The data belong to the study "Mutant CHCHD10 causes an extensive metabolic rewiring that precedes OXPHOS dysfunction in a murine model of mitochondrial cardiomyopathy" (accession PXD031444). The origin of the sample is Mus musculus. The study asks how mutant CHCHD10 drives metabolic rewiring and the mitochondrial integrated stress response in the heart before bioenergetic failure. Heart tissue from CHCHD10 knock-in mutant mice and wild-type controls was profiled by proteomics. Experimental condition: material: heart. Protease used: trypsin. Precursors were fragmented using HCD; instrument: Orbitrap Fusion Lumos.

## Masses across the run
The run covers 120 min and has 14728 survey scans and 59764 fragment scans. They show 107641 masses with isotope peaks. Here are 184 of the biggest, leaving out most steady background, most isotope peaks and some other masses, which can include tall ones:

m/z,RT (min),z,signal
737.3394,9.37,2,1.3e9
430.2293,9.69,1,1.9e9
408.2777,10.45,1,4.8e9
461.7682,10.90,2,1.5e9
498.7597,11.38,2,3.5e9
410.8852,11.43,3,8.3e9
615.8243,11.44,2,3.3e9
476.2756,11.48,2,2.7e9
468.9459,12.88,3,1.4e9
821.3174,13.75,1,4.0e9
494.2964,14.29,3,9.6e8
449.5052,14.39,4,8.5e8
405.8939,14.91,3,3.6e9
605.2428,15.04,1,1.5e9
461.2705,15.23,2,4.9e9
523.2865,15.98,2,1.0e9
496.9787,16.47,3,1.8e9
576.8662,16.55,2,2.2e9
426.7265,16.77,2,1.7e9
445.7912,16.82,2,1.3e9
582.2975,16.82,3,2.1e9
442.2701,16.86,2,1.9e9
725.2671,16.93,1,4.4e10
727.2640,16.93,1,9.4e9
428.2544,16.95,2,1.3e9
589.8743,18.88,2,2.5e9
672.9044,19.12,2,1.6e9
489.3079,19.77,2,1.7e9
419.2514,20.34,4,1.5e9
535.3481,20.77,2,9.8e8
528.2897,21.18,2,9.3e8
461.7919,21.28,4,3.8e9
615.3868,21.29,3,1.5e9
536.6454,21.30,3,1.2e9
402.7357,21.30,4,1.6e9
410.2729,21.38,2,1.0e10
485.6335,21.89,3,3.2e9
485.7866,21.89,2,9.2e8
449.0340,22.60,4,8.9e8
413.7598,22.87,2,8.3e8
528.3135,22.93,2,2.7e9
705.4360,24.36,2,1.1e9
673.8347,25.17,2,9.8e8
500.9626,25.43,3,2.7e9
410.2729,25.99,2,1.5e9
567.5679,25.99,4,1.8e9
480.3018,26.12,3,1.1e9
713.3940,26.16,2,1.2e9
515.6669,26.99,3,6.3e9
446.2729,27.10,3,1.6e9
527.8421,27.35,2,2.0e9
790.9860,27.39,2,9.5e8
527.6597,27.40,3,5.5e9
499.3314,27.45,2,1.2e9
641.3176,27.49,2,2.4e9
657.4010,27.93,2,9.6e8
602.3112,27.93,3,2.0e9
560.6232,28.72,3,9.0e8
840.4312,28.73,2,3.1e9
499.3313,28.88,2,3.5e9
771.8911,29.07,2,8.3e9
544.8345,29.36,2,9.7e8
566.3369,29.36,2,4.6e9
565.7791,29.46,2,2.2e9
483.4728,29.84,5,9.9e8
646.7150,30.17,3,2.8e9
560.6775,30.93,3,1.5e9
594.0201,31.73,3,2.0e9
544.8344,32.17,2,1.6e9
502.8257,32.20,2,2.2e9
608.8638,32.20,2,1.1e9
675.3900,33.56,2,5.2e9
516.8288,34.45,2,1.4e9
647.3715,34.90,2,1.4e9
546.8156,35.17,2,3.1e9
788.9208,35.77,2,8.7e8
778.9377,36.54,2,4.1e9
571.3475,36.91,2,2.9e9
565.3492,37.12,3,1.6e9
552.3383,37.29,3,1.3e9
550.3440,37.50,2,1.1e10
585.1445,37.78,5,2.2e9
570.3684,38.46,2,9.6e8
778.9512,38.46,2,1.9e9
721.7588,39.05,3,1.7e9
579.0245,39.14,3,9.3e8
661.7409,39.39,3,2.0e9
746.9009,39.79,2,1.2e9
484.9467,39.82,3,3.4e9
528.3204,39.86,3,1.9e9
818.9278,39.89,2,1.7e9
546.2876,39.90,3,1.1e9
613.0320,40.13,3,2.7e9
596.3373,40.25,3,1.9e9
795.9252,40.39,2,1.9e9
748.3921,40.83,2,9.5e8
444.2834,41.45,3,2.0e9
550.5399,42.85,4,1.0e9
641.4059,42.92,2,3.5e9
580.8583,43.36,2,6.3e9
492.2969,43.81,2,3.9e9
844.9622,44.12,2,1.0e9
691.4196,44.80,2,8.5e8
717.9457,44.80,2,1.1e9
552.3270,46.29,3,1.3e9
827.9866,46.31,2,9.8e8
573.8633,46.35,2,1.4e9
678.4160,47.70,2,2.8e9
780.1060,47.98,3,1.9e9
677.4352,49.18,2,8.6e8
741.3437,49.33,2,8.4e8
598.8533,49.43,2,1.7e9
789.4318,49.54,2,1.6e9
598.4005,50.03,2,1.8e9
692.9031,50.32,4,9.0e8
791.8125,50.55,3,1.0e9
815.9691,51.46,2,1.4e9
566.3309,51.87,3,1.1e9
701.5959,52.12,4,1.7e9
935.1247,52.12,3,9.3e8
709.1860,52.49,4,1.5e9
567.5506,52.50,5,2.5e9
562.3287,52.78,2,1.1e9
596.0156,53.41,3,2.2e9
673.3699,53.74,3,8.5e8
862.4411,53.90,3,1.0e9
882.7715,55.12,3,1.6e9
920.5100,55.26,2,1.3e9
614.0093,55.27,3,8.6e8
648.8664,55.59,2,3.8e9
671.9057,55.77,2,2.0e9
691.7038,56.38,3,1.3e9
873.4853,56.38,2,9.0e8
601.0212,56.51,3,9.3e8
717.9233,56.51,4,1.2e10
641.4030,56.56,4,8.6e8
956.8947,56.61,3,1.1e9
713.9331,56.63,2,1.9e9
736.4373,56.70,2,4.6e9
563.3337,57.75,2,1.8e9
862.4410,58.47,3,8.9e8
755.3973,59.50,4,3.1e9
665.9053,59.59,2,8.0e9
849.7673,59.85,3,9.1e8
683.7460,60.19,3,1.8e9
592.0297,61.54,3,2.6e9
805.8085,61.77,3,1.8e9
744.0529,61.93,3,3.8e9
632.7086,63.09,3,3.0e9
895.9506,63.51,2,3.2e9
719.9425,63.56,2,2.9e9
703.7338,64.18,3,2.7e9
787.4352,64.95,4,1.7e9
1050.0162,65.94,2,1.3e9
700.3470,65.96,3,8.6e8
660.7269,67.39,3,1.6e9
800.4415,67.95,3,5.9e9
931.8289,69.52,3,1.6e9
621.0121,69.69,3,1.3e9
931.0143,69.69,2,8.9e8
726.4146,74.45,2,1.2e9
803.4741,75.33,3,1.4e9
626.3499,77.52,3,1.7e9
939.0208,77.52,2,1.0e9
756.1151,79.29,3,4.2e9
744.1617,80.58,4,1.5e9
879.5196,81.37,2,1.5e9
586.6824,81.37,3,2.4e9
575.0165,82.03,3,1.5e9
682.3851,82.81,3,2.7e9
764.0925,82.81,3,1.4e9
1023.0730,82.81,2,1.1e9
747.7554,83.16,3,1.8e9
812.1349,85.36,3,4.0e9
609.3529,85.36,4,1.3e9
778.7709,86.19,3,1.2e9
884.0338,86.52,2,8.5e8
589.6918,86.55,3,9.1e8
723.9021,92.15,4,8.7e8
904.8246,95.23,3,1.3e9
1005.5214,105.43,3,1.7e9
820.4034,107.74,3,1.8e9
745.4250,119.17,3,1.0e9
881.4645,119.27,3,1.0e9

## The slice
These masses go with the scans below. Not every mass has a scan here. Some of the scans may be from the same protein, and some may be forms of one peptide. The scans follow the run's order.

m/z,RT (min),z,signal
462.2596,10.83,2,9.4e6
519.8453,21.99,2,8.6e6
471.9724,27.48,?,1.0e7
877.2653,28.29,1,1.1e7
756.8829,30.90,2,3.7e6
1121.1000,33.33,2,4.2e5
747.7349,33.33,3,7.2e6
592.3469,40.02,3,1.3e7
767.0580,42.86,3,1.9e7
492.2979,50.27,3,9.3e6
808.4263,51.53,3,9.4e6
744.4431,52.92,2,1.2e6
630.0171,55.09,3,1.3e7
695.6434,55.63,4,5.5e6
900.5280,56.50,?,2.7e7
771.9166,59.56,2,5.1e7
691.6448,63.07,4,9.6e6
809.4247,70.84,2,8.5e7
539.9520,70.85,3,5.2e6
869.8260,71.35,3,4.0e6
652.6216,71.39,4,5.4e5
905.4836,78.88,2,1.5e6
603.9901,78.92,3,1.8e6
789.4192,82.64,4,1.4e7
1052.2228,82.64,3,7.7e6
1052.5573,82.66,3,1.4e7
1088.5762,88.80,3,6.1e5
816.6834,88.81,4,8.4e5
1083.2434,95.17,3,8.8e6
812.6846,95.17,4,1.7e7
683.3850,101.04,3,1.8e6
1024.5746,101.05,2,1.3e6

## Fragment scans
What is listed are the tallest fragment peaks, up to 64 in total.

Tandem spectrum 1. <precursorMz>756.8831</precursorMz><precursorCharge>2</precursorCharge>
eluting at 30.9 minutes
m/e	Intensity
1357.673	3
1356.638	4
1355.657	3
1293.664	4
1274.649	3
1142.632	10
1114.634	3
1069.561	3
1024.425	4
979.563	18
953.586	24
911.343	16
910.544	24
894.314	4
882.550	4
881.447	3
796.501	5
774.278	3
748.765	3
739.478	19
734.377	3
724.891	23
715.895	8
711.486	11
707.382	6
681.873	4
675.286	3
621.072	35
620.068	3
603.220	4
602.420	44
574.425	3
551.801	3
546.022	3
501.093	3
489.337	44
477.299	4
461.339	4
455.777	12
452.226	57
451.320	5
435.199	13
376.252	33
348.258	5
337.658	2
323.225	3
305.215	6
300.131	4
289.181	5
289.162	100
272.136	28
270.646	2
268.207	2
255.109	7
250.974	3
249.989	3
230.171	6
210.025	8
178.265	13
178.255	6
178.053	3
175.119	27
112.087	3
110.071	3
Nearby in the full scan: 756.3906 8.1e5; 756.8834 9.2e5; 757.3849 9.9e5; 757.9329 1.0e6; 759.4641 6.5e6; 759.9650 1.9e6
Possible identities:
- (tmtpro)-ALLHGNC(triox)YNR (confidence 90%)
Assigned peaks: 175.119 is y1, 289.162 is y2, 452.226 is y3, 603.220 is y4, 774.278 is y6, 911.343 is y7, 1024.425 is y8, 376.252 is b1, 489.337 is b2, 602.420 is b3, 739.478 is b4, 796.501 is b5, 910.544 is b6, 455.777 is b6^2, 272.136 is y2-NH3, 435.199 is y3-NH3, 894.314 is y7-NH3, 348.258 is a1, 461.339 is a2, 574.425 is a3, 711.486 is a4, 882.550 is a6, 110.071 is H immonium, 112.087 is R-NH3 immonium, 305.215 is whole tag

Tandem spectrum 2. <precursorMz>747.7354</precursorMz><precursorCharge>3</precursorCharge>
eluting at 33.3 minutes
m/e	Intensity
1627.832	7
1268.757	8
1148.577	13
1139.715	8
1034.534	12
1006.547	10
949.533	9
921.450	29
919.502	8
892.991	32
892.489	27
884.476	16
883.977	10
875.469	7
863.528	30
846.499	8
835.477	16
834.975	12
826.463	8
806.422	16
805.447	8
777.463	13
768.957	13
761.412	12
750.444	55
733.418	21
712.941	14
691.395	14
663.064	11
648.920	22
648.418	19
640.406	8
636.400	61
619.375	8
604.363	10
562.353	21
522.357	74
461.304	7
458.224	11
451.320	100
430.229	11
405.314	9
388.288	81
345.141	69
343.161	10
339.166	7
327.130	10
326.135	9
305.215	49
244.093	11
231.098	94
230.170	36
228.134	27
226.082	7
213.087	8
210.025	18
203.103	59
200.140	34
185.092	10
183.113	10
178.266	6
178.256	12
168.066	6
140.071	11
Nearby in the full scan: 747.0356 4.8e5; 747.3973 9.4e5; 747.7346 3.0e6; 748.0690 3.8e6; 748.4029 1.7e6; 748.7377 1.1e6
Possible identities:
- TENLDDEEK(tmtpro)LNNAK(tmtpro) (confidence 99%)
Assigned peaks: 451.320 is y1, 522.357 is y2, 636.400 is y3, 750.444 is y4, 863.528 is y5, 648.418 is y6^2, 712.941 is y7^2, 777.463 is y8^2, 834.975 is y9^2, 892.489 is y10^2, 231.098 is b2, 345.141 is b3, 458.224 is b4, 619.375 is y3-NH3, 733.418 is y4-NH3, 846.499 is y5-NH3, 826.463 is y9-NH3^2, 883.977 is y10-NH3^2, 213.087 is b2-H2O, 327.130 is b3-H2O, 203.103 is a2, 430.229 is a4, 200.140 is internal NL-CO, 226.082 is internal EN-H2O, 228.134 is internal NL, 244.093 is internal EN, 343.161 is internal NLD, 562.353 is internal EK(tmtpro), 691.395 is internal EEK(tmtpro), 806.422 is internal DEEK(tmtpro), 305.215 is whole tag, 648.920 is y6^2 M+1, 835.477 is y9^2 M+1, 884.476 is y10-NH3^2 M+1, 892.991 is y10^2 M+1

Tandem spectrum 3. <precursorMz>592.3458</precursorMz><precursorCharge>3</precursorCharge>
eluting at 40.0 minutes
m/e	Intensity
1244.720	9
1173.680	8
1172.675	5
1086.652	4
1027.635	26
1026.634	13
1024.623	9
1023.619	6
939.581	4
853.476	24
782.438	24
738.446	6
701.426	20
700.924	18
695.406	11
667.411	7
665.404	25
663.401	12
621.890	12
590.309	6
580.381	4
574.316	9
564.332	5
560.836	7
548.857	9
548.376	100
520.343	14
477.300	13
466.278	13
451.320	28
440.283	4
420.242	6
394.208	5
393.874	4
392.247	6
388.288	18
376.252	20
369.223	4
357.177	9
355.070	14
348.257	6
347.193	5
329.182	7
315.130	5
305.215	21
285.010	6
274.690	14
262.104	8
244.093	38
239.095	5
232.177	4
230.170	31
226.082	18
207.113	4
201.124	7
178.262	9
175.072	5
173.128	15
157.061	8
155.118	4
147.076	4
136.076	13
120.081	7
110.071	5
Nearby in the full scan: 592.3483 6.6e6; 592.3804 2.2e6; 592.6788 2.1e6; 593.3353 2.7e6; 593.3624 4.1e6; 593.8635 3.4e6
Possible identities:
- SSSIASFK(tmtpro)DPK(tmtpro) (confidence 99%)
Assigned peaks: 451.320 is y1, 548.376 is y2, 274.690 is y2^2, 663.401 is y3, 621.890 is y5^2, 665.404 is y6^2, 700.924 is y7^2, 175.072 is b2, 262.104 is b3, 157.061 is b2-H2O, 244.093 is b3-H2O, 357.177 is b4-H2O, 147.076 is a2, 667.411 is internal SFK(tmtpro), 695.406 is internal FK(tmtpro)D, 738.446 is internal ASFK(tmtpro), 782.438 is internal SFK(tmtpro)D, 120.081 is F immonium, 305.215 is whole tag, 701.426 is y7^2 M+1

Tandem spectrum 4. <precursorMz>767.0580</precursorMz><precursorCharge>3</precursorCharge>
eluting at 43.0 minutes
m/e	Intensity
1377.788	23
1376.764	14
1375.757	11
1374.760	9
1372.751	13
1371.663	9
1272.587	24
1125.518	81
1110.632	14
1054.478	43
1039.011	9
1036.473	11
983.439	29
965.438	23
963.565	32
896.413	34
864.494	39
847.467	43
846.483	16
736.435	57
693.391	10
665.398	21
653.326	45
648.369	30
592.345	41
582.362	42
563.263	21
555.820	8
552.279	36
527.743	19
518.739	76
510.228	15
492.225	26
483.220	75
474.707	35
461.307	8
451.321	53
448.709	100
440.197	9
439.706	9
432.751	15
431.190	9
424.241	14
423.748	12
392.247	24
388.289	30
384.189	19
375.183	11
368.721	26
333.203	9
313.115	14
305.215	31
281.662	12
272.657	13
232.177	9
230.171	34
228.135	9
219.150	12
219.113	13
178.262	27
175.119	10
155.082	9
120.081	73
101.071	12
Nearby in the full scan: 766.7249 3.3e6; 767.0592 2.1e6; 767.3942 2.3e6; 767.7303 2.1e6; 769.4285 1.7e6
Possible identities:
- (tmtpro)-SC(cam)TNESAAFVQAM(ox)MK(tmtpro) (confidence 90%)
Assigned peaks: 451.321 is y1, 582.362 is y2, 392.247 is b1, 552.279 is b2, 653.326 is b3, 896.413 is b5, 983.439 is b6, 1054.478 is b7, 1125.518 is b8, 1272.587 is b9, 1371.663 is b10, 665.398 is y3-CH4SO, 736.435 is y4-CH4SO, 864.494 is y5-CH4SO, 963.565 is y6-CH4SO, 1110.632 is y7-CH4SO, 965.438 is b6-H2O, 1036.473 is b7-H2O, 101.071 is Q immonium, 120.081 is F immonium, 305.215 is whole tag

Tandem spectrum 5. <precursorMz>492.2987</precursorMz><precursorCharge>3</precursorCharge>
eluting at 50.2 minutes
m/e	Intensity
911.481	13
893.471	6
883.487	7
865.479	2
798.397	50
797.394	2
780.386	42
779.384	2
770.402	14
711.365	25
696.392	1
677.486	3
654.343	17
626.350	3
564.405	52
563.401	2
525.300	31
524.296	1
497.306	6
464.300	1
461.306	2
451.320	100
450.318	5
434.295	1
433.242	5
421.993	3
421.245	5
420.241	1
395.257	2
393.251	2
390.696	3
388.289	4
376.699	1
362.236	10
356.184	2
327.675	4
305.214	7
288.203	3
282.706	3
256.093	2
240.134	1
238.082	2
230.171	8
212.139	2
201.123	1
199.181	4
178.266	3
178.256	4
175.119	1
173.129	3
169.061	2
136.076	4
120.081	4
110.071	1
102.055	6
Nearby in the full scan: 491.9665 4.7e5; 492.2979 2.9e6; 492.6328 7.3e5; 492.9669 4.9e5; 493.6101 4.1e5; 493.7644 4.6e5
Possible identities:
- (tmtpro)-GYEGSLIK(tmtpro) (confidence 99%)
Assigned peaks: 451.320 is y1, 564.405 is y2, 282.706 is y2^2, 677.486 is y3, 362.236 is b1, 525.300 is b2, 654.343 is b3, 711.365 is b4, 798.397 is b5, 911.481 is b6, 434.295 is y1-NH3, 780.386 is b5-H2O, 893.471 is b6-H2O, 497.306 is a2, 626.350 is a3, 770.402 is a5, 883.487 is a6, 173.129 is internal SL-CO, 201.123 is internal SL, 102.055 is E immonium, 136.076 is Y immonium, 305.214 is whole tag

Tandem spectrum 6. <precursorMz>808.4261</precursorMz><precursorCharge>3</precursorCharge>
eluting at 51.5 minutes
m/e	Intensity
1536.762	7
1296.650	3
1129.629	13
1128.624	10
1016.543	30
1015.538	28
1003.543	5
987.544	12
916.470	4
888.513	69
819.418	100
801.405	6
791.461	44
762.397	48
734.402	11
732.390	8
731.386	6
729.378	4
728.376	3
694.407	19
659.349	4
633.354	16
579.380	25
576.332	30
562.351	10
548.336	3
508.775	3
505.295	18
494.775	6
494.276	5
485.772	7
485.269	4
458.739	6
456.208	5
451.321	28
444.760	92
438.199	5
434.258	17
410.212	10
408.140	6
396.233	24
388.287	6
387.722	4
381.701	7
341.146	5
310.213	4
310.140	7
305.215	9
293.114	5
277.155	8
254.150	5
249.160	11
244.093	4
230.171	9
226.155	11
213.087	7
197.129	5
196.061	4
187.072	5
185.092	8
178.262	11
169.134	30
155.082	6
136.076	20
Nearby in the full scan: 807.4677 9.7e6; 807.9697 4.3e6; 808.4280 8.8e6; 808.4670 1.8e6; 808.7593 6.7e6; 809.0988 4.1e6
Possible identities:
- (tmtpro)-EAAGEGPVLYEDPPDQK(tmtpro) (confidence 99%)
Assigned peaks: 451.321 is y1, 579.380 is y2, 694.407 is y3, 791.461 is y4, 396.233 is y4^2, 888.513 is y5, 444.760 is y5^2, 1003.543 is y6, 434.258 is b1, 505.295 is b2, 576.332 is b3, 633.354 is b4, 762.397 is b5, 819.418 is b6, 916.470 is b7, 1015.538 is b8, 1128.624 is b9, 562.351 is y2-NH3, 387.722 is y4-NH3^2, 801.405 is b6-H2O, 548.336 is a3, 734.402 is a5, 987.544 is a8, 155.082 is internal GP, 169.134 is internal PV-CO, 185.092 is internal DP-CO, 187.072 is internal GE, 197.129 is internal PV, 213.087 is internal DP, 244.093 is internal DQ, 249.160 is internal LY-CO, 254.150 is internal GPV, 277.155 is internal LY, 293.114 is internal YE, 310.140 is internal DPP, 310.213 is internal PVL, 341.146 is internal PDQ, 408.140 is internal YED, 438.199 is internal PPDQ, 136.076 is Y immonium, 305.215 is whole tag, 1016.543 is b8 M+1, 1129.629 is b9 M+1

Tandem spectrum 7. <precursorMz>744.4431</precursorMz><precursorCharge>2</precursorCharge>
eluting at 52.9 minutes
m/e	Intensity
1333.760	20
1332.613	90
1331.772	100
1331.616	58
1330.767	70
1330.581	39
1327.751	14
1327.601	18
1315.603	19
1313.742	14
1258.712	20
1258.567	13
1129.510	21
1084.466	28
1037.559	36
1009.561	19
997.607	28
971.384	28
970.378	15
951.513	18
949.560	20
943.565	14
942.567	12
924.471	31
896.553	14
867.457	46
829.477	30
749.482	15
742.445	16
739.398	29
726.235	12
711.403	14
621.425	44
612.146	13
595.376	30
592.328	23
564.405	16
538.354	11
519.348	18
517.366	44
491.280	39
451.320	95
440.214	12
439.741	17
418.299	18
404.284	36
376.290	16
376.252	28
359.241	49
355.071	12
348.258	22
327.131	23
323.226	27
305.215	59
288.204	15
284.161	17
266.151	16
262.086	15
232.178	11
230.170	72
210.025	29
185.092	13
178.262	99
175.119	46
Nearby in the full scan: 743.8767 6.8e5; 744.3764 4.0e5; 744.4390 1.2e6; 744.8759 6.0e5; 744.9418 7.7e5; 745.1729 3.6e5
Possible identities:
- (tmtpro)-ADTFQGLK(tmtpro) (confidence 99%)
Assigned peaks: 451.320 is y1, 564.405 is y2, 621.425 is y3, 749.482 is y4, 896.553 is y5, 997.607 is y6, 376.252 is b1, 491.280 is b2, 592.328 is b3, 739.398 is b4, 867.457 is b5, 924.471 is b6, 1037.559 is b7, 348.258 is a1, 711.403 is a4, 1009.561 is a7, 305.215 is whole tag

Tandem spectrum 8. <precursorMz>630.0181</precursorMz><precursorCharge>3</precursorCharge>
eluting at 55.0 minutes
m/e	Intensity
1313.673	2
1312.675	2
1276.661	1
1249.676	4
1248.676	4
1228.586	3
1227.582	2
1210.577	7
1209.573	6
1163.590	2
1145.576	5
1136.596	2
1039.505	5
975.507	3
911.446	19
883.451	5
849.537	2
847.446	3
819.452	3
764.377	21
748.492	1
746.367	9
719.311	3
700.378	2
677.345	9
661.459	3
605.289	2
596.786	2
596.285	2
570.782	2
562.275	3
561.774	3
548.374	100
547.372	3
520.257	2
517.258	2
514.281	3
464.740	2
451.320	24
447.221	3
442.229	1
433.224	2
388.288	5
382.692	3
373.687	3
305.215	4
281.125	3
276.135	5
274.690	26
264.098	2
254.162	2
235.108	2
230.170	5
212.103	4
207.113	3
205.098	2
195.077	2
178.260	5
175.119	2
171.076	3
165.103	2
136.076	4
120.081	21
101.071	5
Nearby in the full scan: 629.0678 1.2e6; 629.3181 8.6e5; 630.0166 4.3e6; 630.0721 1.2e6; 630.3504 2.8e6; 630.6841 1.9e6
Possible identities:
- RPM(ox)LYSFQTSLPK(tmtpro) (confidence 98%)
Assigned peaks: 451.320 is y1, 548.374 is y2, 274.690 is y2^2, 661.459 is y3, 748.492 is y4, 849.537 is y5, 254.162 is b2, 514.281 is b4, 677.345 is b5, 764.377 is b6, 382.692 is b6^2, 911.446 is b7, 1039.505 is b8, 520.257 is b8^2, 570.782 is b9^2, 1227.582 is b10, 700.378 is b6-CH4SO, 746.367 is b6-H2O, 373.687 is b6-H2O^2, 847.446 is b7-CH4SO, 447.221 is b7-H2O^2, 975.507 is b8-CH4SO, 561.774 is b9-H2O^2, 1163.590 is b10-CH4SO, 1209.573 is b10-H2O, 605.289 is b10-H2O^2, 883.451 is a7, 207.113 is internal SF-CO, 235.108 is internal SF, 276.135 is internal FQ, 101.071 is Q immonium, 120.081 is F immonium, 136.076 is Y immonium, 305.215 is whole tag, 562.275 is b9-H2O^2 M+1, 1210.577 is b10-H2O M+1

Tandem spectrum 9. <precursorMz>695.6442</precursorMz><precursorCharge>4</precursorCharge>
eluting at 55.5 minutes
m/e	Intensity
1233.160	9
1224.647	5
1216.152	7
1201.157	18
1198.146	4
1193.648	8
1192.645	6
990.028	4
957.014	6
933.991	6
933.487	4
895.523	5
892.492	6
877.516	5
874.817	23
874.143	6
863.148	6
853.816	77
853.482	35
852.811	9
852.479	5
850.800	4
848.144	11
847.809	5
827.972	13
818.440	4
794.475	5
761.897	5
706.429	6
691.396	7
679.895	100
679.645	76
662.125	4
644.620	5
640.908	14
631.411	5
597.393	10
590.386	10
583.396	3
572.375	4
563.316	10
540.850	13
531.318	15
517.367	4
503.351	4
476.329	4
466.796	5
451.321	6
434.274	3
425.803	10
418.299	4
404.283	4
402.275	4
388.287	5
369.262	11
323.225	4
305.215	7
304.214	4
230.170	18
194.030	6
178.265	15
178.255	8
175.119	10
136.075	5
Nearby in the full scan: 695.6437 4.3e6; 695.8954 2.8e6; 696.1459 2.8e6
Possible identities:
- (tmtpro)-K(tmtpro)LTELSMQDEELM(ox)K(tmtpro)R (confidence 99%)
Assigned peaks: 175.119 is y1, 304.214 is y2^2, 434.274 is y4^2, 563.316 is y6^2, 369.262 is b1^2, 425.803 is b2^2, 476.329 is b3^2, 540.850 is b4^2, 597.393 is b5^2, 640.908 is b6^2, 706.429 is b7^2, 827.972 is b9^2, 892.492 is b10^2, 957.014 is b11^2, 402.275 is y4-CH4SO^2, 531.318 is y6-CH4SO^2, 679.645 is precursor-CH4SO^4, 305.215 is whole tag, 679.895 is precursor-CH4SO^4 M+1

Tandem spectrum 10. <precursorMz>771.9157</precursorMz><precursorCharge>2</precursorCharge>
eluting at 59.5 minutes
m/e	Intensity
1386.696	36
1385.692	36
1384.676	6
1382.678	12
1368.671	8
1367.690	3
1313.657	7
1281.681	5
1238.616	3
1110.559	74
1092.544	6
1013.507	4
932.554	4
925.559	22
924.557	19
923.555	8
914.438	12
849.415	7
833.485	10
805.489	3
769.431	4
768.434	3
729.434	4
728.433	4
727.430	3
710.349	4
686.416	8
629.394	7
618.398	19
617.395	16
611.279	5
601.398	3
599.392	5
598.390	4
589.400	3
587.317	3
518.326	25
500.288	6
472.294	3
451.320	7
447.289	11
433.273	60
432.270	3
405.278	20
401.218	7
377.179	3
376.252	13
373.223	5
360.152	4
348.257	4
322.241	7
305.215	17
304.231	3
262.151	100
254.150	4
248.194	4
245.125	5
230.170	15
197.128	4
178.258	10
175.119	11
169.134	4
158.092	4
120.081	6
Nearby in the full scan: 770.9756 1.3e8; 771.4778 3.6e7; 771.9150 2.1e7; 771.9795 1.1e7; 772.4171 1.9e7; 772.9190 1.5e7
Possible identities:
- (tmtpro)-QPVGFVSFDSR (confidence 99%)
Assigned peaks: 175.119 is y1, 262.151 is y2, 377.179 is y3, 611.279 is y5, 710.349 is y6, 914.438 is y8, 1013.507 is y9, 1110.559 is y10, 433.273 is b1, 629.394 is b3, 686.416 is b4, 833.485 is b5, 932.554 is b6, 1281.681 is b9, 158.092 is y1-NH3, 245.125 is y2-NH3, 360.152 is y3-NH3, 1092.544 is y10-H2O, 405.278 is a1, 601.398 is a3, 805.489 is a5, 169.134 is internal PV-CO, 197.128 is internal PV, 254.150 is internal PVG, 401.218 is internal PVGF, 500.288 is internal PVGFV, 587.317 is internal PVGFVS, 120.081 is F immonium, 305.215 is whole tag
Probably mixed in: (tmtpro)-AAAVPVEFK(tmtpro) (2+), giving 447.289 is b2, 451.320 is y1, 518.326 is b3, 598.390 is y2, 617.395 is b4, 727.430 is y3, 923.555 is y5

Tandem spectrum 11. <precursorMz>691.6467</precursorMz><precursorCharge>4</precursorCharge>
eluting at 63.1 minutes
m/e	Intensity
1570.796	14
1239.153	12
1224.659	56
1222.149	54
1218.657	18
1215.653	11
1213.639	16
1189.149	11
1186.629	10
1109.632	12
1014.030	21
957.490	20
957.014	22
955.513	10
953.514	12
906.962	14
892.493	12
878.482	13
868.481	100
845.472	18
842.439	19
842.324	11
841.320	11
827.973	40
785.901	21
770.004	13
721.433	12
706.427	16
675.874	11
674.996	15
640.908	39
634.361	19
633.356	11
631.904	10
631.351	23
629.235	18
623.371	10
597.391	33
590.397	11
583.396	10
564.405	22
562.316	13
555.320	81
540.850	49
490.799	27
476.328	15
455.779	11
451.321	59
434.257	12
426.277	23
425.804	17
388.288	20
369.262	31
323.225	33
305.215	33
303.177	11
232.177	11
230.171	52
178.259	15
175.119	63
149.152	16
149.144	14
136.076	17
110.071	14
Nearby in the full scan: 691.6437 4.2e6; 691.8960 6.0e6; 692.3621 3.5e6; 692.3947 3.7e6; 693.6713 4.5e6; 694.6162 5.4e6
Compared with scan 9, the neutral mass is about 15.99 Da lighter. Recurring here: that scan's b4^2, b5^2, b6^2, b7^2, b9^2, b10^2, b11^2 and y1. Moved by the same mass, divided by the ion's charge: scan 9's y4^2 to 426.277, y6^2 to 555.320.
Possible identities:
- (tmtpro)-K(tmtpro)LTELSMQDEELMK(tmtpro)R (confidence 99%)
Assigned peaks: 175.119 is y1, 426.277 is y4^2, 490.799 is y5^2, 1109.632 is y6, 555.320 is y6^2, 1224.659 is y7, 1570.796 is y10, 785.901 is y10^2, 842.439 is y11^2, 906.962 is y12^2, 957.490 is y13^2, 1014.030 is y14^2, 369.262 is b1^2, 425.804 is b2^2, 476.328 is b3^2, 540.850 is b4^2, 597.391 is b5^2, 640.908 is b6^2, 706.427 is b7^2, 827.973 is b9^2, 892.493 is b10^2, 957.014 is b11^2, 590.397 is y2-NH3, 721.433 is y3-NH3, 631.904 is b6-H2O^2, 305.215 is whole tag

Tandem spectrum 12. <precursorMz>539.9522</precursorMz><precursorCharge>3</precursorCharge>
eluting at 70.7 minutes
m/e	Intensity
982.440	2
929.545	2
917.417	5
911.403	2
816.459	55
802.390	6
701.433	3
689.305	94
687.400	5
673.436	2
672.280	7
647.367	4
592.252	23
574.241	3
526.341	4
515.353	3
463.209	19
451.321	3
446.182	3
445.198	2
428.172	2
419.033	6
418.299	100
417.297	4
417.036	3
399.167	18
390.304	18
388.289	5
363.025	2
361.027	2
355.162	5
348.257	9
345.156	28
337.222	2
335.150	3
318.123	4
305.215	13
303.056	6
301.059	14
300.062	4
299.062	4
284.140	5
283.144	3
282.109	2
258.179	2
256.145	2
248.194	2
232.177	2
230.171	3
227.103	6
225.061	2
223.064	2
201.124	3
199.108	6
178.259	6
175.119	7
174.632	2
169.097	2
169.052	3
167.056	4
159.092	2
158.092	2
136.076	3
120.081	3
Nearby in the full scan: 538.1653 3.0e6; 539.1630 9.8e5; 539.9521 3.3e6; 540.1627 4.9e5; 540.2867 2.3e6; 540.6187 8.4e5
Possible identities:
- (tmtpro)-LPWDIPEQC(cam)R (confidence 99%)
Assigned peaks: 175.119 is y1, 335.150 is y2, 463.209 is y3, 592.252 is y4, 689.305 is y5, 345.156 is y5^2, 802.390 is y6, 917.417 is y7, 418.299 is b1, 515.353 is b2, 701.433 is b3, 816.459 is b4, 929.545 is b5, 158.092 is y1-NH3, 318.123 is y2-NH3, 445.198 is y3-H2O, 446.182 is y3-NH3, 574.241 is y4-H2O, 672.280 is y5-NH3, 390.304 is a1, 673.436 is a3, 199.108 is internal PE-CO, 227.103 is internal PE, 256.145 is internal PW-CO, 284.140 is internal PW, 355.162 is internal PEQ, 399.167 is internal PWD, 159.092 is W immonium, 305.215 is whole tag

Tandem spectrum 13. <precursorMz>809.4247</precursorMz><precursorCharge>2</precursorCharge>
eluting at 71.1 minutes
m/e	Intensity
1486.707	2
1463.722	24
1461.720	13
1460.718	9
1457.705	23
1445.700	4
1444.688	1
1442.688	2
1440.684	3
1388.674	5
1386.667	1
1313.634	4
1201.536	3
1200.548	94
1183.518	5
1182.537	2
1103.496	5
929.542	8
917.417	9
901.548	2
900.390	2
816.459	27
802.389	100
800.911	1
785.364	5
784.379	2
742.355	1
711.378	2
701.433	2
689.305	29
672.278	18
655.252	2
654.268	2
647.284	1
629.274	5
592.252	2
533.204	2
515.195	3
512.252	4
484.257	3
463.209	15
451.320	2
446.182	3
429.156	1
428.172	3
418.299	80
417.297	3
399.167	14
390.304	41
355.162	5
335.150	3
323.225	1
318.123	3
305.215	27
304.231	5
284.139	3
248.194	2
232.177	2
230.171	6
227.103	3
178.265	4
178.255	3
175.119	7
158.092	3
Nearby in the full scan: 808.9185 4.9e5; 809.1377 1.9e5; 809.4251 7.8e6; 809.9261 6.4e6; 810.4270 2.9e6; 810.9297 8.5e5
Same neutral mass as scan 12, at another charge and at about the same time. Shared peaks include scan 12's b5, y1, y2, y3, y4, y5, y6 and y7.
Possible identities:
- (tmtpro)-LPWDIPEQC(cam)R (confidence 99%)
Assigned peaks: 175.119 is y1, 335.150 is y2, 463.209 is y3, 592.252 is y4, 689.305 is y5, 802.389 is y6, 917.417 is y7, 1103.496 is y8, 1200.548 is y9, 418.299 is b1, 701.433 is b3, 816.459 is b4, 929.542 is b5, 158.092 is y1-NH3, 318.123 is y2-NH3, 446.182 is y3-NH3, 672.278 is y5-NH3, 784.379 is y6-H2O, 785.364 is y6-NH3, 900.390 is y7-NH3, 1182.537 is y9-H2O, 1183.518 is y9-NH3, 390.304 is a1, 901.548 is a5, 800.911 is precursor-NH3^2, 227.103 is internal PE, 284.139 is internal PW, 355.162 is internal PEQ, 399.167 is internal PWD, 512.252 is internal PWDI, 515.195 is internal PEQC(cam), 305.215 is whole tag

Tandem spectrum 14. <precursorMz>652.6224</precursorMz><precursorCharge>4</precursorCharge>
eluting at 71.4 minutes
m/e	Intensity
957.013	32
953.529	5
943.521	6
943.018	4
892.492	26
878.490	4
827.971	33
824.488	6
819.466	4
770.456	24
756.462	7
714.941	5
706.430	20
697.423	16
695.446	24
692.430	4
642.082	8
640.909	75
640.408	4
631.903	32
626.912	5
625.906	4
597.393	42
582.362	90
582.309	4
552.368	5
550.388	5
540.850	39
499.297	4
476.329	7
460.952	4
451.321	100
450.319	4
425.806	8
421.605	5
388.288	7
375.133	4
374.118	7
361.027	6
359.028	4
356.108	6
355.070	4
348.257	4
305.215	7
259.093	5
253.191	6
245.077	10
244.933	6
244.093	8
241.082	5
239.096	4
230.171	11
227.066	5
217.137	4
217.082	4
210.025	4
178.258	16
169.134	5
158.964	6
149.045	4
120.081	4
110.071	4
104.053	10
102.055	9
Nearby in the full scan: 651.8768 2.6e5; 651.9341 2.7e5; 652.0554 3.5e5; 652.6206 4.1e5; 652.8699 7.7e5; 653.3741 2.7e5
Against scan 11, the neutral mass is about 156.10 Da lighter. Recurring here: scan 11's b3^2, b4^2, b5^2, b6^2, b7^2, b9^2, b10^2 and b11^2. Moved by the same mass: that scan's y6 to 953.529 (y5 here).
Possible identities:
- (tmtpro)-K(tmtpro)LTELSMQDEELMK(tmtpro) (confidence 99%)
Assigned peaks: 451.321 is y1, 582.362 is y2, 695.446 is y3, 824.488 is y4, 953.529 is y5, 425.806 is b2^2, 476.329 is b3^2, 540.850 is b4^2, 597.393 is b5^2, 640.909 is b6^2, 706.430 is b7^2, 770.456 is b8^2, 827.971 is b9^2, 892.492 is b10^2, 957.013 is b11^2, 631.903 is b6-H2O^2, 697.423 is b7-H2O^2, 819.466 is b9-NH3^2, 217.082 is internal DE-CO, 227.066 is internal DE-H2O, 241.082 is internal EE-H2O, 244.093 is internal QD, 245.077 is internal DE, 259.093 is internal EE, 356.108 is internal DEE-H2O, 374.118 is internal DEE, 375.133 is internal MQD, 102.055 is E immonium, 104.053 is M immonium, 305.215 is whole tag

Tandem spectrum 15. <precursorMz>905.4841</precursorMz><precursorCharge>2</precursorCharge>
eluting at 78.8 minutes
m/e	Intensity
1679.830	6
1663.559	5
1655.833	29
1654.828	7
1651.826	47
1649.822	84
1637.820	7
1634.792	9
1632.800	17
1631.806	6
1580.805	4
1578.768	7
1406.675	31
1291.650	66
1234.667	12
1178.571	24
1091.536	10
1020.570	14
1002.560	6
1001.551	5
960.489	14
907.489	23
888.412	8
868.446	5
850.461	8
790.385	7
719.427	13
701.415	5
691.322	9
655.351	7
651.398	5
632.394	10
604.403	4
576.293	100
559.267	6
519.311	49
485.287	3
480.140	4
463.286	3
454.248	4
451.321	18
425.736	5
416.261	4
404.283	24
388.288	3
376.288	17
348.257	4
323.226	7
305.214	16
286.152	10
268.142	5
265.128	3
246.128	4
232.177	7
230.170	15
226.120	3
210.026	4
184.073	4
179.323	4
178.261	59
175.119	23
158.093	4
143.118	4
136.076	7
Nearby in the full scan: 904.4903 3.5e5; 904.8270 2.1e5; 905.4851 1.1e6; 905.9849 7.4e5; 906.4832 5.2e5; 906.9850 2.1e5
Possible identities:
- (tmtpro)-VDISMGLVDC(cam)IQR (confidence 99%)
Assigned peaks: 175.119 is y1, 416.261 is y3, 576.293 is y4, 691.322 is y5, 790.385 is y6, 960.489 is y8, 1091.536 is y9, 1178.571 is y10, 1291.650 is y11, 1406.675 is y12, 404.283 is b1, 519.311 is b2, 632.394 is b3, 719.427 is b4, 850.461 is b5, 907.489 is b6, 1020.570 is b7, 1234.667 is b9, 158.093 is y1-NH3, 286.152 is y2-NH3, 559.267 is y4-NH3, 701.415 is b4-H2O, 1002.560 is b7-H2O, 376.288 is a1, 604.403 is a3, 305.214 is whole tag

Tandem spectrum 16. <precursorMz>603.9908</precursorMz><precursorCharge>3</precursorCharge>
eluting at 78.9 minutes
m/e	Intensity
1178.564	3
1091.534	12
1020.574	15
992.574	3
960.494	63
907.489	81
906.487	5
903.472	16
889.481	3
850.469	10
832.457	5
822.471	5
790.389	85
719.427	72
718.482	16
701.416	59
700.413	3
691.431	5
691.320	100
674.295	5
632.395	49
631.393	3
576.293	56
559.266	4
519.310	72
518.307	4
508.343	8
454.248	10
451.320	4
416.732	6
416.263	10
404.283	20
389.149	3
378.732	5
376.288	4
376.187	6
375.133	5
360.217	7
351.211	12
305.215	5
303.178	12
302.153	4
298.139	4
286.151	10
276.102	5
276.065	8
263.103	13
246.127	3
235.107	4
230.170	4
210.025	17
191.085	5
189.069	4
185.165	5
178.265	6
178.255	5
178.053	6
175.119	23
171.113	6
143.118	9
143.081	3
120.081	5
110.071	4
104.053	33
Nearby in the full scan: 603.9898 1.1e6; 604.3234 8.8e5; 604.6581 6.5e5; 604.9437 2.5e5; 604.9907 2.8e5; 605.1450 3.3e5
Same neutral mass as scan 15, in a different charge state and at about the same time. Recurring here: scan 15's y1, y3, y4, y5, y6, y8, y9 and y10.
Possible identities:
- (tmtpro)-VDISMGLVDC(cam)IQR (confidence 99%)
Assigned peaks: 175.119 is y1, 303.178 is y2, 416.263 is y3, 576.293 is y4, 691.320 is y5, 790.389 is y6, 903.472 is y7, 960.494 is y8, 1091.534 is y9, 1178.564 is y10, 404.283 is b1, 519.310 is b2, 632.395 is b3, 719.427 is b4, 850.469 is b5, 907.489 is b6, 1020.574 is b7, 286.151 is y2-NH3, 559.266 is y4-NH3, 674.295 is y5-NH3, 701.416 is b4-H2O, 832.457 is b5-H2O, 889.481 is b6-H2O, 376.288 is a1, 691.431 is a4, 822.471 is a5, 992.574 is a7, 143.118 is internal GL-CO, 171.113 is internal GL, 189.069 is internal MG, 276.065 is internal DC(cam), 276.102 is internal SMG, 302.153 is internal MGL, 375.133 is internal VDC(cam), 389.149 is internal DC(cam)I, 104.053 is M immonium, 305.215 is whole tag

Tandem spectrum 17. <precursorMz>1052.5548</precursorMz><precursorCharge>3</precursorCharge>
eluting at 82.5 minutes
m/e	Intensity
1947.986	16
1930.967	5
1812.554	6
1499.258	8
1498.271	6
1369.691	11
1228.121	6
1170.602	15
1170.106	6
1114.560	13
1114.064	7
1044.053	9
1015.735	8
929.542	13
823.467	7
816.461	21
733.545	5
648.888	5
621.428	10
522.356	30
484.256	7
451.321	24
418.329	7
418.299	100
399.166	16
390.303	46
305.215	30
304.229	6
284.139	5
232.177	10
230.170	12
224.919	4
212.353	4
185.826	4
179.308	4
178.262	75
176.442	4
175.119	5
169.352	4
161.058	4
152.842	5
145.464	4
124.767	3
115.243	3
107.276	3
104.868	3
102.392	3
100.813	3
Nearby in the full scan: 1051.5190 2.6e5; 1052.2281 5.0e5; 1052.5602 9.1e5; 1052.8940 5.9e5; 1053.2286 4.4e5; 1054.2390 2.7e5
Possible identities:
- (tmtpro)-LPWDIPEQC(cam)REAIEN(deam)SYQVAK(tmtpro) (confidence 35%)
- (tmtpro)-LPWDIPEQC(cam)REAIENSYQ(deam)VAK(tmtpro) (confidence 25%)
- (tmtpro)-LPWDIPEQ(deam)C(cam)REAIENSYQVAK(tmtpro) (confidence 20%)
- (tmtpro)-LPWDIPEQC(cam)REAIENSYQVAK(tmtpro) isolated at M+1 (confidence 5%)
Assigned peaks (first sequence): 451.321 is y1, 522.356 is y2, 621.428 is y3, 1114.064 is y16^2, 1170.602 is y17^2, 1228.121 is y18^2, 1369.691 is y20^2, 418.299 is b1, 816.461 is b4, 929.542 is b5, 390.303 is a1, 284.139 is internal PW, 399.166 is internal PWD, 305.215 is whole tag, 1114.560 is y16^2 M+1

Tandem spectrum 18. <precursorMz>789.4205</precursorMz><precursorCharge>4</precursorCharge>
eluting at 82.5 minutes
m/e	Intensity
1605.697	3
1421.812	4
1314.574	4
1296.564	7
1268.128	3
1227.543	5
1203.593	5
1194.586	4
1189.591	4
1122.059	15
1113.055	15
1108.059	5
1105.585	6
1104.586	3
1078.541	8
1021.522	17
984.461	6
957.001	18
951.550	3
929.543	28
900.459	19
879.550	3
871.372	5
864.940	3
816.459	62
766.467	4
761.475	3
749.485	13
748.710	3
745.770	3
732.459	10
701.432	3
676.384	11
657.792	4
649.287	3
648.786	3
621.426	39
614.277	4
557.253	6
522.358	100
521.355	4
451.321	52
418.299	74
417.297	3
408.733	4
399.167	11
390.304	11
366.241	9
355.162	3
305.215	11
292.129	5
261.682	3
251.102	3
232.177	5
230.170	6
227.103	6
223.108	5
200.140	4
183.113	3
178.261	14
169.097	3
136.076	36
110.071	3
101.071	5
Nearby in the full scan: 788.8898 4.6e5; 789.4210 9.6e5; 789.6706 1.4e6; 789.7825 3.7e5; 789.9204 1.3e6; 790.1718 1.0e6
Relative to scan 13, the neutral mass is about 1536.82 Da heavier. The peaks in common include scan 13's b1, b3, b4 and b5.
Possible identities:
- (tmtpro)-LPWDIPEQC(cam)REAIENSYQVAK(tmtpro) (confidence 99%)
Assigned peaks: 451.321 is y1, 522.358 is y2, 261.682 is y2^2, 621.426 is y3, 749.485 is y4, 418.299 is b1, 701.432 is b3, 816.459 is b4, 929.543 is b5, 864.940 is b11^2, 900.459 is b12^2, 957.001 is b13^2, 1021.522 is b14^2, 1078.541 is b15^2, 1122.059 is b16^2, 1203.593 is b17^2, 732.459 is y4-NH3, 1113.055 is b16-H2O^2, 1194.586 is b17-H2O^2, 390.304 is a1, 223.108 is internal SY-CO, 227.103 is internal PE, 251.102 is internal SY, 292.129 is internal YQ, 355.162 is internal PEQ, 399.167 is internal PWD, 101.071 is Q immonium, 136.076 is Y immonium, 305.215 is whole tag

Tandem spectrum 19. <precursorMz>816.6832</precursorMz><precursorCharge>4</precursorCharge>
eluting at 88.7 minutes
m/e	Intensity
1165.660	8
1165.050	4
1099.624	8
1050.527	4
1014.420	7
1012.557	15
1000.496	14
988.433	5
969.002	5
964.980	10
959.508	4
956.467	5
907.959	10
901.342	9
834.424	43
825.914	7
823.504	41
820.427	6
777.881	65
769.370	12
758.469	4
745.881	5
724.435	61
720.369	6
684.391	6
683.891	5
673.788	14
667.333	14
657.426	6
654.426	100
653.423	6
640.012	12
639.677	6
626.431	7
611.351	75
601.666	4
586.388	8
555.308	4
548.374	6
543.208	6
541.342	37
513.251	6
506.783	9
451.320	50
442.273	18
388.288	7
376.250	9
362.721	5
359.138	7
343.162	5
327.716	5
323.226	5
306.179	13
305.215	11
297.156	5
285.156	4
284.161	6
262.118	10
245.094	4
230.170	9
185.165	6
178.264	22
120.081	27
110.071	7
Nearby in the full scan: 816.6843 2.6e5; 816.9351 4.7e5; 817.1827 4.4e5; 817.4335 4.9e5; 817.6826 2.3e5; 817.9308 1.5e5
Possible identities:
- (tmtpro)-HVIPM(ox)NPNTDDLFNAVGDGIVLC(cam)K(tmtpro) (confidence 99%)
Assigned peaks: 451.320 is y1, 611.351 is y2, 306.179 is y2^2, 724.435 is y3, 362.721 is y3^2, 823.504 is y4, 1165.660 is y8, 442.273 is b1, 541.342 is b2, 654.426 is b3, 327.716 is b3^2, 1012.557 is b6, 506.783 is b6^2, 555.308 is b7^2, 720.369 is b10^2, 777.881 is b11^2, 834.424 is b12^2, 907.959 is b13^2, 964.980 is b14^2, 1000.496 is b15^2, 769.370 is b11-NH3^2, 825.914 is b12-NH3^2, 956.467 is b14-NH3^2, 626.431 is a3, 245.094 is internal PM(ox), 262.118 is internal FN, 285.156 is internal NAV, 343.162 is internal AVGD, 359.138 is internal PM(ox)N, 543.208 is internal PNTDD, 110.071 is H immonium, 120.081 is F immonium, 305.215 is whole tag

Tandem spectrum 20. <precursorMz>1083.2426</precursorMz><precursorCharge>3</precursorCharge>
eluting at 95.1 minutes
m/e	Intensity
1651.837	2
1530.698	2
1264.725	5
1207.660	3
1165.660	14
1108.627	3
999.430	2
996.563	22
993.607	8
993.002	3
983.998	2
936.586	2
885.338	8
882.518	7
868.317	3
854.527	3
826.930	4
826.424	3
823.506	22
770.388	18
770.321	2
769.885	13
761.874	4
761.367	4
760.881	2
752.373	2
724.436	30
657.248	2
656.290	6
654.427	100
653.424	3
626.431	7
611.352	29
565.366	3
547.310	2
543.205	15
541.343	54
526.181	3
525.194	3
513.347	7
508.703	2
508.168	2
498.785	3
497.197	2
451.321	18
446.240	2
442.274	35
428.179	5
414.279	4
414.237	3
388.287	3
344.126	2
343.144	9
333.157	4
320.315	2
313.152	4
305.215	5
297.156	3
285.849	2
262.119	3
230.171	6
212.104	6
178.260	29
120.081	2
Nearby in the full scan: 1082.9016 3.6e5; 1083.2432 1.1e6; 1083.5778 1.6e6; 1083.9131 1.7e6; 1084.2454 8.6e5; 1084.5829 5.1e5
Compared with scan 19, this peptide measures about 16.00 Da lighter. The peaks in common include that scan's b1, b2, b3, y1, y2, y3, y4 and y8. Shifted by that mass, divided by the ion's charge: that scan's b6 to 996.563, b6^2 to 498.785, b7^2 to 547.310, b11^2 to 769.885, b12^2 to 826.424.
Possible identities:
- (tmtpro)-HVIPMNPNTDDLFNAVGDGIVLC(cam)K(tmtpro) (confidence 99%)
Assigned peaks: 451.321 is y1, 611.352 is y2, 724.436 is y3, 823.506 is y4, 936.586 is y5, 993.607 is y6, 1165.660 is y8, 1264.725 is y9, 442.274 is b1, 541.343 is b2, 654.427 is b3, 882.518 is b5, 996.563 is b6, 498.785 is b6^2, 547.310 is b7^2, 1207.660 is b8, 769.885 is b11^2, 1651.837 is b12, 826.424 is b12^2, 760.881 is b11-H2O^2, 761.367 is b11-NH3^2, 414.279 is a1, 513.347 is a2, 626.431 is a3, 854.527 is a5, 212.104 is internal NP, 262.119 is internal FN, 313.152 is internal PNT, 333.157 is internal FNA, 343.144 is internal PMN, 428.179 is internal PNTD, 446.240 is internal LFNA, 543.205 is internal PNTDD, 656.290 is internal PNTDDL, 120.081 is F immonium, 305.215 is whole tag, 761.874 is b11-NH3^2 M+1, 770.388 is b11^2 M+1, 826.930 is b12^2 M+1

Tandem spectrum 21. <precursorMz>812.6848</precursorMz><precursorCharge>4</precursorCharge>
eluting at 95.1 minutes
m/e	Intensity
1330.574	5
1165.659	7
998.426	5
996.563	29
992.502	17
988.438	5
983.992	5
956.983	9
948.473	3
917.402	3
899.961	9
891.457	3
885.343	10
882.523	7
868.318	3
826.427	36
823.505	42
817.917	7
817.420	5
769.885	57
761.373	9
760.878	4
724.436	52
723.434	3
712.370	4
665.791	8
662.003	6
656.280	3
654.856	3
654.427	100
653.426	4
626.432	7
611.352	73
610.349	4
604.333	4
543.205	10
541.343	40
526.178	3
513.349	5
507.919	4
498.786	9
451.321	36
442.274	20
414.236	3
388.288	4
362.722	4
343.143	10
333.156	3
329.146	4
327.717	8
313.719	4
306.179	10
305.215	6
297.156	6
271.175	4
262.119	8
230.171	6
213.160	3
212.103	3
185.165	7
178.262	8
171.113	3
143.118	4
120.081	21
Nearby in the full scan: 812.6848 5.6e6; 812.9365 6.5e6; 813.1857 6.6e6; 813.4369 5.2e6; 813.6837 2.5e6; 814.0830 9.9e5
The same neutral mass as scan 20, at another charge and at about the same time. Shared peaks include scan 20's b6^2, b11^2, b12^2, y1, y2, y3, y4 and y8.
Possible identities:
- (tmtpro)-HVIPMNPNTDDLFNAVGDGIVLC(cam)K(tmtpro) (confidence 99%)
Assigned peaks: 451.321 is y1, 611.352 is y2, 306.179 is y2^2, 724.436 is y3, 362.722 is y3^2, 823.505 is y4, 1165.659 is y8, 442.274 is b1, 541.343 is b2, 271.175 is b2^2, 654.427 is b3, 327.717 is b3^2, 882.523 is b5, 996.563 is b6, 498.786 is b6^2, 604.333 is b8^2, 654.856 is b9^2, 712.370 is b10^2, 769.885 is b11^2, 826.427 is b12^2, 899.961 is b13^2, 956.983 is b14^2, 992.502 is b15^2, 760.878 is b11-H2O^2, 761.373 is b11-NH3^2, 817.420 is b12-H2O^2, 817.917 is b12-NH3^2, 948.473 is b14-NH3^2, 983.992 is b15-NH3^2, 513.349 is a2, 626.432 is a3, 143.118 is internal AV-CO, 171.113 is internal AV, 185.165 is internal VI-CO, 212.103 is internal NP, 213.160 is internal VI, 262.119 is internal FN, 329.146 is internal VGDG, 333.156 is internal FNA, 343.143 is internal PMN, 543.205 is internal PNTDD, 120.081 is F immonium, 305.215 is whole tag

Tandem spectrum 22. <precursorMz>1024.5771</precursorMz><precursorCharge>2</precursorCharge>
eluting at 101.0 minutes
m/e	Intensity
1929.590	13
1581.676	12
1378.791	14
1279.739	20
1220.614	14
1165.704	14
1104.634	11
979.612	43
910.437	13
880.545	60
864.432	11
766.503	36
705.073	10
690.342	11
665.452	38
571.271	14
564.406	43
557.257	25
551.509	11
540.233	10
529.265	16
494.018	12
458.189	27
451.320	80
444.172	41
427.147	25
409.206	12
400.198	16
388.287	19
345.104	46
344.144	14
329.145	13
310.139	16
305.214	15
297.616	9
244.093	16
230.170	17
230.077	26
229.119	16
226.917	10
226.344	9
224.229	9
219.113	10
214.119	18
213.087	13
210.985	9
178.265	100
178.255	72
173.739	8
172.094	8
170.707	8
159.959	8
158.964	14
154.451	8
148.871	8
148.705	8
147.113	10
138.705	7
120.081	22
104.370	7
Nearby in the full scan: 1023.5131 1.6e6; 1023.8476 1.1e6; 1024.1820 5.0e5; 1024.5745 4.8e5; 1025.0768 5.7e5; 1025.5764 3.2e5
Possible identities:
- VNDDIIVNWVNTTLK(tmtpro) (confidence 99%)
Assigned peaks: 451.320 is y1, 564.406 is y2, 665.452 is y3, 766.503 is y4, 880.545 is y5, 979.612 is y6, 1165.704 is y7, 1279.739 is y8, 1378.791 is y9, 214.119 is b2, 329.145 is b3, 444.172 is b4, 557.257 is b5, 427.147 is b4-NH3, 540.233 is b5-NH3, 529.265 is a5, 344.144 is internal DDI, 345.104 is internal NDD, 400.198 is internal VNW, 458.189 is internal NDDI, 305.214 is whole tag

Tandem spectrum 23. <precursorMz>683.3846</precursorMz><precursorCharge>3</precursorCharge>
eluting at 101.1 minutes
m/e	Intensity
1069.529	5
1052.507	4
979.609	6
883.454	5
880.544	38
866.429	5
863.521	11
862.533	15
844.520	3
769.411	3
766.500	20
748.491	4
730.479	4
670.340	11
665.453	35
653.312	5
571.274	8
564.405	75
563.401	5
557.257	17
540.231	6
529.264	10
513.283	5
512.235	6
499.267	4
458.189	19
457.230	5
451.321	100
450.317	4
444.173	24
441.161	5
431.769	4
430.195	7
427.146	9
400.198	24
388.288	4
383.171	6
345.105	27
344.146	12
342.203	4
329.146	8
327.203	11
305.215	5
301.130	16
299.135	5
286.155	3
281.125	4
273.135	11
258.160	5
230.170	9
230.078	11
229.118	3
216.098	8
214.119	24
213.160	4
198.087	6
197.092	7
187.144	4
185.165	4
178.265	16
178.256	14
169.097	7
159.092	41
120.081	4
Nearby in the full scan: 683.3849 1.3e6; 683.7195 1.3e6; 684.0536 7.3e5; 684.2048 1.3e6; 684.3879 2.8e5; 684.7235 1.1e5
Same neutral mass as scan 22, at another charge and at about the same time. The peaks in common include scan 22's b4, b5, y1, y2, y3, y4, y5 and y6.
Possible identities:
- VNDDIIVNWVNTTLK(tmtpro) (confidence 99%)
Assigned peaks: 451.321 is y1, 564.405 is y2, 665.453 is y3, 766.500 is y4, 880.544 is y5, 979.609 is y6, 214.119 is b2, 329.146 is b3, 444.173 is b4, 557.257 is b5, 670.340 is b6, 769.411 is b7, 883.454 is b8, 1069.529 is b9, 748.491 is y4-H2O, 862.533 is y5-H2O, 863.521 is y5-NH3, 431.769 is y5-H2O^2, 197.092 is b2-NH3, 427.146 is b4-NH3, 540.231 is b5-NH3, 653.312 is b6-NH3, 866.429 is b8-NH3, 1052.507 is b9-NH3, 529.264 is a5, 185.165 is internal IV-CO, 198.087 is internal NT-H2O, 213.160 is internal IV, 216.098 is internal NT, 229.118 is internal DI, 230.078 is internal ND, 258.160 is internal WV-CO, 273.135 is internal NW-CO, 286.155 is internal WV, 301.130 is internal NW, 327.203 is internal IVN, 342.203 is internal DII, 344.146 is internal DDI, 345.105 is internal NDD, 400.198 is internal VNW, 457.230 is internal DDII, 458.189 is internal NDDI, 499.267 is internal VNWV, 513.283 is internal IVNW, 159.092 is W immonium, 305.215 is whole tag

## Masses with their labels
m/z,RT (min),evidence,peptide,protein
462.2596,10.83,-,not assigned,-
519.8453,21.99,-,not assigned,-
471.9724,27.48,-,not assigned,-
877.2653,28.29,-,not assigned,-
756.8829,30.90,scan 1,(tmtpro)-ALLHGNC(triox)YNR,Cpt1b
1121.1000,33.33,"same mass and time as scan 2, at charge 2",TENLDDEEK(tmtpro)LNNAK(tmtpro),Lcp1
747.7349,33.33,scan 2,TENLDDEEK(tmtpro)LNNAK(tmtpro),Lcp1
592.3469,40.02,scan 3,SSSIASFK(tmtpro)DPK(tmtpro),Lcp1
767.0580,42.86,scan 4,(tmtpro)-SC(cam)TNESAAFVQAM(ox)MK(tmtpro),Cpt1b
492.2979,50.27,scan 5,(tmtpro)-GYEGSLIK(tmtpro),Rbpms (or a close relative)
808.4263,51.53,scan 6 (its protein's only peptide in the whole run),(tmtpro)-EAAGEGPVLYEDPPDQK(tmtpro),Apex1 (rests on one peptide)
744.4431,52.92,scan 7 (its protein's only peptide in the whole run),(tmtpro)-ADTFQGLK(tmtpro),Prelp (rests on one peptide)
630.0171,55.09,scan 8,RPM(ox)LYSFQTSLPK(tmtpro),Cpt1b
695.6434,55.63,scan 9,(tmtpro)-K(tmtpro)LTELSMQDEELM(ox)K(tmtpro)R,Timm10
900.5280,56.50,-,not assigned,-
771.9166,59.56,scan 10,(tmtpro)-QPVGFVSFDSR,Rbpms
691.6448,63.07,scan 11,(tmtpro)-K(tmtpro)LTELSMQDEELMK(tmtpro)R,Timm10
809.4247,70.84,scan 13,(tmtpro)-LPWDIPEQC(cam)R,Cpt1b
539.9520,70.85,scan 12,(tmtpro)-LPWDIPEQC(cam)R,Cpt1b
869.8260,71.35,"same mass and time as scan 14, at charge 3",(tmtpro)-K(tmtpro)LTELSMQDEELMK(tmtpro),Timm10
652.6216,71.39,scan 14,(tmtpro)-K(tmtpro)LTELSMQDEELMK(tmtpro),Timm10
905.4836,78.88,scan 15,(tmtpro)-VDISMGLVDC(cam)IQR,Cpt1b
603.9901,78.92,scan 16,(tmtpro)-VDISMGLVDC(cam)IQR,Cpt1b
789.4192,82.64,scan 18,(tmtpro)-LPWDIPEQC(cam)REAIENSYQVAK(tmtpro),Cpt1b
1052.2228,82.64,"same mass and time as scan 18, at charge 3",(tmtpro)-LPWDIPEQC(cam)REAIENSYQVAK(tmtpro),Cpt1b
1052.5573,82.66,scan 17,(tmtpro)-LPWDIPEQC(cam)REAIEN(deam)SYQVAK(tmtpro) (modification uncertain),Cpt1b
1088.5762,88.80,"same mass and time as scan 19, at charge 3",(tmtpro)-HVIPM(ox)NPNTDDLFNAVGDGIVLC(cam)K(tmtpro),Lcp1
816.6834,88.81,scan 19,(tmtpro)-HVIPM(ox)NPNTDDLFNAVGDGIVLC(cam)K(tmtpro),Lcp1
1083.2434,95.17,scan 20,(tmtpro)-HVIPMNPNTDDLFNAVGDGIVLC(cam)K(tmtpro),Lcp1
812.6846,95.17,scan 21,(tmtpro)-HVIPMNPNTDDLFNAVGDGIVLC(cam)K(tmtpro),Lcp1
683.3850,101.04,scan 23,VNDDIIVNWVNTTLK(tmtpro),Lcp1
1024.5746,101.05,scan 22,VNDDIIVNWVNTTLK(tmtpro),Lcp1

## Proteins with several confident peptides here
- Scans 1, 4, 8, 12, 13, 15, 16, 17 and 18: 6 peptides of Carnitine O-palmitoyltransferase 1, muscle isoform (Cpt1b, Q924X2). These scans cover residues 77-89, 163-175, 442-451, 518-538 and 607-621 of its 772 residues.
- Scans 2, 3, 19, 20, 21, 22 and 23: 4 peptides of Plastin-2 (Lcp1, Q61233). These scans cover residues 142-165, 516-530, 535-545 and 571-584 of its 627 residues.
- Scans 5 and 10: 2 peptides of RNA-binding protein with multiple splicing (Rbpms, Q9WVB0). These scans cover residues 49-56 and 61-71 of its 197 residues. 1 of the peptides could also come from a close relative.
- Scans 9, 11 and 14: 2 peptides of Mitochondrial import inner membrane translocase subunit Tim10 (Timm10, P62073). These scans cover residues 68-82 of its 90 residues.